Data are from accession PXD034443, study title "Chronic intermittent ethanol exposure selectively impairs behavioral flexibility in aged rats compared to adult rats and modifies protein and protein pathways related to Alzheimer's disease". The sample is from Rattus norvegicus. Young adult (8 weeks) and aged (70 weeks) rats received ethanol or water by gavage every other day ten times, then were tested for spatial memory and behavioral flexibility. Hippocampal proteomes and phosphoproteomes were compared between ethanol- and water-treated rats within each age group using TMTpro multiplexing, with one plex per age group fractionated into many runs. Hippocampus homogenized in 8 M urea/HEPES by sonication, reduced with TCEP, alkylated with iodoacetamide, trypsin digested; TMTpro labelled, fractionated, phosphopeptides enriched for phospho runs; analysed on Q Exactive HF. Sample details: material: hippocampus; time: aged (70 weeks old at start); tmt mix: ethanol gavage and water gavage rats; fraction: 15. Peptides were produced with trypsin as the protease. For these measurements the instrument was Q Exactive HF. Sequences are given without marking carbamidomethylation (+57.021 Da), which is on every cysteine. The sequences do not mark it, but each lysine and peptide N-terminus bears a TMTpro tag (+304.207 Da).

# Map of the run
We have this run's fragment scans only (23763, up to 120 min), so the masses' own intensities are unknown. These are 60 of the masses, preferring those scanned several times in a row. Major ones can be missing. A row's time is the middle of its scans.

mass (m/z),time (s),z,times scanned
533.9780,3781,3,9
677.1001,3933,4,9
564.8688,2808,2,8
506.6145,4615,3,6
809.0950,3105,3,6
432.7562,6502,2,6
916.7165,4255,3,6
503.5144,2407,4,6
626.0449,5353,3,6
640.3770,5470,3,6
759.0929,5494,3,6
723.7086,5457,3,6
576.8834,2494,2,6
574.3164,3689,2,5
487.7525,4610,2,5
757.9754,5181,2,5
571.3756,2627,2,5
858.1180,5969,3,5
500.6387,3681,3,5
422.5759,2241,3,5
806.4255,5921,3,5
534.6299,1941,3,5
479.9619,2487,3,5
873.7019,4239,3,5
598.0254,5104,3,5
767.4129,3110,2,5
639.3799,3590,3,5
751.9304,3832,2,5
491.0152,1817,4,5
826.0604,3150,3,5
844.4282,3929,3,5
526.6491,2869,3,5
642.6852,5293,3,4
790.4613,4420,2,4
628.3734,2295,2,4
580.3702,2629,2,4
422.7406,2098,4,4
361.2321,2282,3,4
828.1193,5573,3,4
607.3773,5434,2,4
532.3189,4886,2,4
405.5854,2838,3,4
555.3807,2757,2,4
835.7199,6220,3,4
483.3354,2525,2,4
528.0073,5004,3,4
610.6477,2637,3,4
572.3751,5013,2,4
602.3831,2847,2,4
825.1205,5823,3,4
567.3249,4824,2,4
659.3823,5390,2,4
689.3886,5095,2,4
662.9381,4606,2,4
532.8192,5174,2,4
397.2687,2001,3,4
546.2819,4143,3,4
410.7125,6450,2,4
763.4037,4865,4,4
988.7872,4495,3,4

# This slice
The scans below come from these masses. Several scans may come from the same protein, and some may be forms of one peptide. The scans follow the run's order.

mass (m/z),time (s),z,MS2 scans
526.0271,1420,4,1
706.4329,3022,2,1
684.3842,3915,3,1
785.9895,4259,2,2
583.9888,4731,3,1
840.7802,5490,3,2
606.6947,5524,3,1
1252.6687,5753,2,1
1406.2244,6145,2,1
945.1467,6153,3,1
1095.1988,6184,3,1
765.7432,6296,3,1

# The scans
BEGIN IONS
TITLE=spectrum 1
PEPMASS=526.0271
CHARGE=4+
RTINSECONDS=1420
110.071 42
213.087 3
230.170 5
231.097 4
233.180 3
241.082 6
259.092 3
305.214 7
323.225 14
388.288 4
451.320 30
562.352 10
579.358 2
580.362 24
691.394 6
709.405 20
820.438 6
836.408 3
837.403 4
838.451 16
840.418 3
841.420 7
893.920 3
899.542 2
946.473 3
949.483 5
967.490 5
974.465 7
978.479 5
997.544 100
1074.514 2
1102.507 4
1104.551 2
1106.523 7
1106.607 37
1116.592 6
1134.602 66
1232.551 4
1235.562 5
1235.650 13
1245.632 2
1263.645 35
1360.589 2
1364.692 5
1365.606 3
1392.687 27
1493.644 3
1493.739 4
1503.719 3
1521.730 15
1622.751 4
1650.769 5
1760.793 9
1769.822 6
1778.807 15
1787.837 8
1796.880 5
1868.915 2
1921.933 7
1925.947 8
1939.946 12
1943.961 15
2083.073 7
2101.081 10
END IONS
Assignments: y1 = 451.32; y2 = 580.36; y3 = 709.41; y4 = 838.45; b8 = 1263.65; b9 = 1392.69; b10 = 1521.73; b11 = 1650.77; y2-H2O = 562.35; y3-H2O = 691.39; y4-H2O = 820.44; b8-H2O = 1245.63; b10-H2O = 1503.72; a8 = 1235.65; a9 = 1364.69; a10 = 1493.74; prec = 2101.08; imm H = 110.07; cleaved tag = 305.21
Best match: YVLHCQGTEEEK (prob. 90%)

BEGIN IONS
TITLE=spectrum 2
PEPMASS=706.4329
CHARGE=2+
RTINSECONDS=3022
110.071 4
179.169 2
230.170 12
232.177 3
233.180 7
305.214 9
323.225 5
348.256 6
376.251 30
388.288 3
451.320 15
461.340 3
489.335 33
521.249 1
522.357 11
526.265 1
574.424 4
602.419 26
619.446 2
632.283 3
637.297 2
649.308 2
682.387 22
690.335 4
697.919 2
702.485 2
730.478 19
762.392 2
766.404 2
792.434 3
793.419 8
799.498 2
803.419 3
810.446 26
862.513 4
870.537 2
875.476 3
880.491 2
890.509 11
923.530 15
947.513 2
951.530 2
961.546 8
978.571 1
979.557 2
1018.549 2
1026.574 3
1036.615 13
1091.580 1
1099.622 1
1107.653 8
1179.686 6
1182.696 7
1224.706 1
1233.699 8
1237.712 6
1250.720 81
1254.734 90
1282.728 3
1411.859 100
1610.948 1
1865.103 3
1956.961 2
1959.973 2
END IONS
Assignments: y1 = 451.32; y2 = 522.36; y3 = 682.39; y4 = 810.45; y5 = 923.53; y6 = 1036.62; b1 = 376.25; b2 = 489.34; b3 = 602.42; b4 = 730.48; b5 = 890.51; b6 = 961.55; y4-H2O = 792.43; y4-NH3 = 793.42; a1 = 348.26; a2 = 461.34; a3 = 574.42; a4 = 702.49; a5 = 862.51; prec-NH3^2 = 697.92; prec = 1411.86; cleaved tag = 305.21
Best match: ALIQCAK (prob. 99%)

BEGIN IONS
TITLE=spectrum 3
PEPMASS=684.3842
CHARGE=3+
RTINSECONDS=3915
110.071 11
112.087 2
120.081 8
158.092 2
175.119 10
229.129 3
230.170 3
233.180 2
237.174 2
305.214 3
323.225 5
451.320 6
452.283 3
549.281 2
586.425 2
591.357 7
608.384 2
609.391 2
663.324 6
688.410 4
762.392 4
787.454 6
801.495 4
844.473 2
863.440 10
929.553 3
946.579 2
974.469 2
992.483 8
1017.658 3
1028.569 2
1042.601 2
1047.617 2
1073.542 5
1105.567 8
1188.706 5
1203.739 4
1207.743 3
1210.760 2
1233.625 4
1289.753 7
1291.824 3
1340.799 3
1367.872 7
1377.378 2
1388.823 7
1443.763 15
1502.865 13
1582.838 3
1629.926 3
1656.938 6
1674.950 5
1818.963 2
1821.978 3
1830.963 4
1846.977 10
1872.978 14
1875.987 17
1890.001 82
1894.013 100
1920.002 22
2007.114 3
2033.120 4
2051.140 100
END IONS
Assignments: y1 = 175.12; y5 = 549.28; y6 = 663.32; y7 = 762.39; y8 = 863.44; y9 = 992.48; y10 = 1105.57; y11 = 1233.63; y13 = 1443.76; b1 = 452.28; b2 = 608.38; b5 = 946.58; b7 = 1188.71; b8 = 1289.75; b9 = 1388.82; b10 = 1502.87; b11^2 = 787.45; b12 = 1674.95; y1-NH3 = 158.09; y2-NH3 = 229.13; y9-H2O = 974.47; y14-NH3 = 1582.84; b2-NH3 = 591.36; b3-NH3 = 688.41; b4-NH3 = 801.50; b5-NH3 = 929.55; b12-H2O = 1656.94; prec = 2051.14; imm R-NH3 = 112.09; imm F = 120.08; cleaved tag = 305.21
Best match: FRPLQLETVNATMAR (prob. 99%)

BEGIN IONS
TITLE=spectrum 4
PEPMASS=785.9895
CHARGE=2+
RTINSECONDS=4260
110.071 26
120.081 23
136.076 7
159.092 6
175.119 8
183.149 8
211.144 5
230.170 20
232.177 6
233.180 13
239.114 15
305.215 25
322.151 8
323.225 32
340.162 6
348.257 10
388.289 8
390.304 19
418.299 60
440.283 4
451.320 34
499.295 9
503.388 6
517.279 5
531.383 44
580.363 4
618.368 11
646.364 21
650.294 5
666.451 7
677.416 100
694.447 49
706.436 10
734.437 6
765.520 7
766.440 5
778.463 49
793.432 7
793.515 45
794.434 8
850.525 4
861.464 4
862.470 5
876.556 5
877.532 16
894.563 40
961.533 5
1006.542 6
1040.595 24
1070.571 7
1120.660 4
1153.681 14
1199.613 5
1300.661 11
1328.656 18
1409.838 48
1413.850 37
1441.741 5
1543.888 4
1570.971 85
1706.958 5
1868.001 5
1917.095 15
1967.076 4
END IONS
Assignments: y1 = 451.32; y2 = 580.36; y3 = 677.42; y4 = 778.46; y5 = 877.53; y6 = 1040.60; y7 = 1153.68; b1 = 418.30; b2 = 531.38; b3 = 694.45; b4 = 793.52; b5 = 894.56; b7 = 1120.66; b5-H2O = 876.56; a1 = 390.30; a2 = 503.39; a3 = 666.45; a4 = 765.52; prec = 1570.97; imm Y = 136.08; cleaved tag = 305.22
Best match: LIYVTPEK (prob. 80%); LLYVTPEK (prob. 15%)
The I/L forms fit the peaks equally well.

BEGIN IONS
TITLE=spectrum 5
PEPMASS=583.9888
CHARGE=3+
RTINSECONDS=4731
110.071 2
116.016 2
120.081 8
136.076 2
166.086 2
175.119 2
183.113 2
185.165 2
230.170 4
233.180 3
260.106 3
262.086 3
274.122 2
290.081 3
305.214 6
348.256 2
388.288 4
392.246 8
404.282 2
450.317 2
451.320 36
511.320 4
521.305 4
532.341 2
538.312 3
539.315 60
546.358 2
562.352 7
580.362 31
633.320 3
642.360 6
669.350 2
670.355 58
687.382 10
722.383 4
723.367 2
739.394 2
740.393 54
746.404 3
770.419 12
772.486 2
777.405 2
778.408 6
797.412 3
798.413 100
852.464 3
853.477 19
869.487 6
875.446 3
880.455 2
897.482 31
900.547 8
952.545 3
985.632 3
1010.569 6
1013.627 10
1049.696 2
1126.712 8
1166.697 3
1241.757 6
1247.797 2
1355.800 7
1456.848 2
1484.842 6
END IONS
Assignments: y1 = 451.32; y2 = 580.36; y3 = 740.39; y4 = 853.48; y5 = 952.55; b1 = 392.25; b2 = 539.32; b3 = 670.36; b4 = 798.41; b5 = 897.48; b6 = 1010.57; y2-H2O = 562.35; y3-H2O = 722.38; y3-NH3 = 723.37; b2-H2O = 521.31; b5-NH3 = 880.46; a2 = 511.32; a3 = 642.36; a4 = 770.42; a5 = 869.49; int. MQ = 260.11; int. CE-CO = 262.09; int. LC = 274.12; int. CE = 290.08; imm F = 120.08; cleaved tag = 305.21
Best match: SFMQVLCEK (prob. 99%)
Another precursor seems to contribute: VAGMDVELTVEER (3+), giving y1 = 175.12; b3 = 532.34; y5 = 633.32; y6 = 746.40; b5 = 778.41; y7 = 875.45

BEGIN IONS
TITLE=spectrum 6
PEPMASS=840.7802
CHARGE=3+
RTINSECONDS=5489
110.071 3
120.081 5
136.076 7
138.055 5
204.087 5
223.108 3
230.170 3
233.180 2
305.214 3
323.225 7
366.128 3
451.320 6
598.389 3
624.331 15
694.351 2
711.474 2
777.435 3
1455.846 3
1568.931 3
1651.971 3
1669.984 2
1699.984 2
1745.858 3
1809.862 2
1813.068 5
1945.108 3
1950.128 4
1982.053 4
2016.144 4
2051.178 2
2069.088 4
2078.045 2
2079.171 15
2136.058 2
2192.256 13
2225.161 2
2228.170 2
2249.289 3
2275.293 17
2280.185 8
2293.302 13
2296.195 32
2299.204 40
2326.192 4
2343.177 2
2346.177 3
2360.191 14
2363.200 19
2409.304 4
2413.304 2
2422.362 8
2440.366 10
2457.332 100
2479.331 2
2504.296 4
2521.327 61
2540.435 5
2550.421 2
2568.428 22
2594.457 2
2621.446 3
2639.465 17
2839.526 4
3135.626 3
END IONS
Assignments: y1 = 451.32; y2 = 598.39; y3 = 711.47; y15 = 1982.05; y16 = 2069.09; b14 = 1809.86; b14-CH4SO = 1745.86; imm F = 120.08; cleaved tag = 305.21
Best match: M(+15.99)SSTFIGNSTAIQELFK plus a sodium ion in place of a proton (+21.982 Da), site not determined (prob. 35%)

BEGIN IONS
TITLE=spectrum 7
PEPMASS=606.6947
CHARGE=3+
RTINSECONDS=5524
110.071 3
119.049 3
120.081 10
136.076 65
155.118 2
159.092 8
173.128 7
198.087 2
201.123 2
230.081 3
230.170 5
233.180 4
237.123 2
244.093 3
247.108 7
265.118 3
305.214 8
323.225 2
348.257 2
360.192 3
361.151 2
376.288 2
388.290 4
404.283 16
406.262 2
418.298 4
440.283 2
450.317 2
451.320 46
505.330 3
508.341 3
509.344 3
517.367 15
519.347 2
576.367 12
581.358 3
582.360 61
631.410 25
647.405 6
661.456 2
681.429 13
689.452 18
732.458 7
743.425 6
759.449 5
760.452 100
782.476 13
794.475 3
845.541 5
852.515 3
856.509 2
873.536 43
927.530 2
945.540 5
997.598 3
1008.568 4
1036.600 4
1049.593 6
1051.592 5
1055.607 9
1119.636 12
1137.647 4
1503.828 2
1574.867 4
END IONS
Assignments: y1 = 451.32; y2 = 582.36; y3 = 681.43; y4 = 782.48; y5 = 945.54; b1 = 404.28; b2 = 517.37; b3 = 631.41; b4 = 760.45; b5 = 873.54; b6 = 1036.60; b7 = 1137.65; y5-H2O = 927.53; b4-NH3 = 743.43; b5-NH3 = 856.51; b7-H2O = 1119.64; a1 = 376.29; a4 = 732.46; a5 = 845.54; int. TV-CO = 173.13; int. TV = 201.12; int. YT-CO = 237.12; int. NE = 244.09; int. YT-H2O = 247.11; int. YT = 265.12; imm Y = 136.08; cleaved tag = 305.21
Best match: VLNELYTVMK (prob. 99%)

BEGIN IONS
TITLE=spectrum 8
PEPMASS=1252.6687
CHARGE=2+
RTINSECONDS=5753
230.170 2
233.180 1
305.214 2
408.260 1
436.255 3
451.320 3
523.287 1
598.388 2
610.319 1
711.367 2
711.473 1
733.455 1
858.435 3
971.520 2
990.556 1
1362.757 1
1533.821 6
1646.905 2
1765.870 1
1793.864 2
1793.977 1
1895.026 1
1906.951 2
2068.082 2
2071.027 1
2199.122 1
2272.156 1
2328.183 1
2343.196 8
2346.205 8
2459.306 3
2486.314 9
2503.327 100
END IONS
Assignments: y1 = 451.32; y2 = 598.39; y3 = 711.47; y5 = 990.56; y9 = 1362.76; y11 = 1533.82; y12 = 1646.91; y13 = 1793.98; y14 = 1895.03; b1 = 436.26; b2 = 523.29; b3 = 610.32; b4 = 711.37; b5 = 858.44; b6 = 971.52; b14 = 1793.86; b15 = 1906.95; a1 = 408.26; a14 = 1765.87; cleaved tag = 305.21
Best match: MSSTFIGNSTAIQELFK with a sodium ion in place of a proton (+21.982 Da) (unlocalised) (prob. 90%)

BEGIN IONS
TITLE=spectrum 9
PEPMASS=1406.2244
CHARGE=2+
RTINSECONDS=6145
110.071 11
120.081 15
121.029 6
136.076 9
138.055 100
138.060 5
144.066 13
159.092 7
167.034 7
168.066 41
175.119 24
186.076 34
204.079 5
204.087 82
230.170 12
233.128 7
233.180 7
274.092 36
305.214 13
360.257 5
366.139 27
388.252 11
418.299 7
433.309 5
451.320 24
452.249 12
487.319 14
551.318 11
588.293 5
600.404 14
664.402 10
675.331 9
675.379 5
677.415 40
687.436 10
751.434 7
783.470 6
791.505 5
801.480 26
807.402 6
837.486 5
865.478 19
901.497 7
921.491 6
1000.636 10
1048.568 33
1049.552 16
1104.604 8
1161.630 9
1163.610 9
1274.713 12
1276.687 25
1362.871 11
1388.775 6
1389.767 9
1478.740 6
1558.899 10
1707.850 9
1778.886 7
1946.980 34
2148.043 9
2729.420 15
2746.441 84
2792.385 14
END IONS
Assignments: y1 = 175.12; y5 = 675.33; y7 = 901.50; y8 = 1048.57; y10 = 1276.69; y12 = 1478.74; y14 = 1707.85; y15 = 1778.89; y17 = 1946.98; y19 = 2148.04; b1 = 452.25; b2 = 551.32; b3 = 664.40; b4 = 751.43; b5 = 865.48; b8 = 1104.60; b2-CH4SO = 487.32; b3-CH4SO = 600.40; b4-CH4SO = 687.44; b5-CH4SO = 801.48; a5 = 837.49; imm F = 120.08; cleaved tag = 305.21
Best match: M(+15.99)VISNPAATQSDIDFLIEEIER (prob. 99%)

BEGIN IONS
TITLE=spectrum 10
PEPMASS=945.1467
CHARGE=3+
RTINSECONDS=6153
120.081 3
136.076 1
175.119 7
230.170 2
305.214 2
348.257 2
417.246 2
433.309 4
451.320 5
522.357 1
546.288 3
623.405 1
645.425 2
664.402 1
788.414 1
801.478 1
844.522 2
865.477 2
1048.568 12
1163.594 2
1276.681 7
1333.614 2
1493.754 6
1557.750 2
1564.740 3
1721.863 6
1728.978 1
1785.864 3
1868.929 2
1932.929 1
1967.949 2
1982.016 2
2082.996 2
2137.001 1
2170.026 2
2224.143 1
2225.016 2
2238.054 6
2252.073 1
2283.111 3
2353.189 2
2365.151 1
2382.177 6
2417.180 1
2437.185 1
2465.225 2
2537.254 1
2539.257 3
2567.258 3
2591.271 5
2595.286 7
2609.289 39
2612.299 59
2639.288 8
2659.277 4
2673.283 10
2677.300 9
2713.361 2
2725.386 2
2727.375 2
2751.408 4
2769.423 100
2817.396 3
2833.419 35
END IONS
Against scan 9, this peptide measures about 21.98 Da heavier. Shared peaks include that scan's b3, b5, y1, y8 and y10. Moved by the same mass: that scan's y19 to 2170.03.
Assignments: y1 = 175.12; y3 = 417.25; y4 = 546.29; y6 = 788.41; y8 = 1048.57; y9 = 1163.59; y10 = 1276.68; y18 = 2083.00; y19 = 2170.03; y20 = 2283.11; y21 = 2382.18; b3 = 664.40; b5 = 865.48; b12 = 1557.75; b14 = 1785.86; b15 = 1932.93; b19 = 2417.18; y21-NH3 = 2365.15; b5-CH4SO = 801.48; b12-CH4SO = 1493.75; b14-CH4SO = 1721.86; b15-CH4SO = 1868.93; b16-CH4SO = 1982.02; b18-CH4SO = 2224.14; b19-CH4SO = 2353.19; prec = 2833.42; imm F = 120.08; cleaved tag = 305.21
Best match: M(+15.99)VISNPAATQSDIDFLIEEIER + a sodium ion in place of a proton (+21.982 Da) (site open) (prob. 90%)

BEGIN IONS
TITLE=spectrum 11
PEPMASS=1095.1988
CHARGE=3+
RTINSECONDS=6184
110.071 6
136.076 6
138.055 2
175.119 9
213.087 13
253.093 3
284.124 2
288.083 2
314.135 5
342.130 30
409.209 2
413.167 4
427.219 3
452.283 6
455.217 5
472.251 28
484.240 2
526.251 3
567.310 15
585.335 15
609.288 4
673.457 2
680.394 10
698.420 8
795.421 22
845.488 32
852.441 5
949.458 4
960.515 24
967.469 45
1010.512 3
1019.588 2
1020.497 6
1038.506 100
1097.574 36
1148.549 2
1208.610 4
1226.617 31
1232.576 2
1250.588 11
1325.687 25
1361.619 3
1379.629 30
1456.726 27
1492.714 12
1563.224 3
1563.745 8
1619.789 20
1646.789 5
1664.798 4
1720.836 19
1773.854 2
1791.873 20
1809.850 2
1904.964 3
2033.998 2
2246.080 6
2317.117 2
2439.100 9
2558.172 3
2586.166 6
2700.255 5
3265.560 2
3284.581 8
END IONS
Assignments: y1 = 175.12; y4 = 472.25; y5 = 585.34; y6 = 698.42; y7 = 845.49; y8 = 960.52; y9 = 1097.57; y10 = 1226.62; y11 = 1325.69; y12 = 1456.73; y13 = 1619.79; y14 = 1720.84; y15 = 1791.87; y16 = 1904.96; y17 = 2034.00; y19 = 2246.08; y20 = 2317.12; b1 = 452.28; b2 = 567.31; b3 = 680.39; b4 = 795.42; b5 = 852.44; b6 = 967.47; b7 = 1038.51; b9 = 1250.59; b10 = 1379.63; b11 = 1492.71; b12 = 1563.75; b13 = 1664.80; b19 = 2439.10; b20 = 2586.17; y10-H2O = 1208.61; y15-H2O = 1773.85; y24-NH3 = 2700.26; b6-H2O = 949.46; b7-H2O = 1020.50; b9-H2O = 1232.58; b10-H2O = 1361.62; b13-H2O = 1646.79; b14-H2O = 1809.85; a7 = 1010.51; a20 = 2558.17; int. PD = 213.09; int. HD = 253.09; int. DAP = 284.12; int. DGD = 288.08; int. PDE = 342.13; int. APDE = 413.17; int. PDEI = 455.22; int. PDEIA = 526.25; imm H = 110.07; imm Y = 136.08
Best match: FDLDGDAPDEIATYMVEHDFILPAER (prob. 99%)

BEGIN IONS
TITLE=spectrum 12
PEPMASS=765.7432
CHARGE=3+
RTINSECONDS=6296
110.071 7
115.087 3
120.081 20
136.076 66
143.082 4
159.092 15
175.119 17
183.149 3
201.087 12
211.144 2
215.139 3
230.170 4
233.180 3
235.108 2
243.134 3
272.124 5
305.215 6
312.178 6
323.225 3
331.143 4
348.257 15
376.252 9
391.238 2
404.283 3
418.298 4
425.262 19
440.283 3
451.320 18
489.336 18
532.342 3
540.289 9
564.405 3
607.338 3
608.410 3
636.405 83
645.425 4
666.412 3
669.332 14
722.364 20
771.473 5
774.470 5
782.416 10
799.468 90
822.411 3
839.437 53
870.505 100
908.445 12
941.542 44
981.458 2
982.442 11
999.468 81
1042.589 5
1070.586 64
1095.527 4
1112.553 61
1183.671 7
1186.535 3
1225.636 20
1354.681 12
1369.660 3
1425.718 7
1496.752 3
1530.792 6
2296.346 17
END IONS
Assignments: y1 = 175.12; y2 = 312.18; y3 = 425.26; y4 = 540.29; y5 = 669.33; y6 = 782.42; y7 = 839.44; y8 = 999.47; y9 = 1112.55; y10 = 1225.64; y11 = 1354.68; y12 = 1425.72; y13 = 1496.75; b1 = 376.25; b2 = 489.34; b3 = 636.41; b4 = 799.47; b5 = 870.51; b6 = 941.54; b7 = 1070.59; b8 = 1183.67; y7-NH3 = 822.41; y8-H2O = 981.46; y8-NH3 = 982.44; y9-NH3 = 1095.53; a1 = 348.26; a3 = 608.41; a4 = 771.47; a7 = 1042.59; int. AA-CO = 115.09; int. AA = 143.08; int. AE = 201.09; int. EI-CO = 215.14; int. YA = 235.11; int. EI = 243.13; int. AAE = 272.12; int. LCG = 331.14; imm H = 110.07; imm F = 120.08; imm Y = 136.08; cleaved tag = 305.22
Best match: ALFYAAEILCGLEDLHR (prob. 99%)

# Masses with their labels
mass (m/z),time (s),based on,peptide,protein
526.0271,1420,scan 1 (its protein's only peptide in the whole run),YVLHCQGTEEEK,Etf1 (rests on one peptide)
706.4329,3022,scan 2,ALIQCAK,Vcl
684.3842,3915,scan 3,FRPLQLETVNATMAR,Recql
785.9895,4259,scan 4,LIYVTPEK (I or L uncertain),Recql
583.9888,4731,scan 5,SFMQVLCEK,Tbcel
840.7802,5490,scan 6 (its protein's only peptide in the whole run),"M(+15.99)SSTFIGNSTAIQELFK, carrying a sodium ion in place of a proton (+21.982 Da) at an undetermined site (only a guess)","Tubb3, if the peptide is right (rests on one peptide)"
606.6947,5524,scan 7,VLNELYTVMK,Srgap1
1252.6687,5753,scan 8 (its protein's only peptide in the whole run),MSSTFIGNSTAIQELFK + a sodium ion in place of a proton (+21.982 Da) (site open),Tubb3 (rests on one peptide)
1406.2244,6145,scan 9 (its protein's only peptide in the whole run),M(+15.99)VISNPAATQSDIDFLIEEIER,Gad1 (rests on one peptide)
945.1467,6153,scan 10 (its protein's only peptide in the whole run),"M(+15.99)VISNPAATQSDIDFLIEEIER and a sodium ion in place of a proton (+21.982 Da), position not fixed by the fragments",Gad1 (rests on one peptide)
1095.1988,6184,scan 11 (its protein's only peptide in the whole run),FDLDGDAPDEIATYMVEHDFILPAER,Wnk2 (rests on one peptide)
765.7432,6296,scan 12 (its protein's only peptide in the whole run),ALFYAAEILCGLEDLHR,Grk5 (rests on one peptide)

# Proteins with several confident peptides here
- Scans 3 and 4: 2 peptides of ATP-dependent DNA helicase Q1 (Recql, Q6AYJ1). These scans cover residues 92-106 and 186-193 of its 621 residues.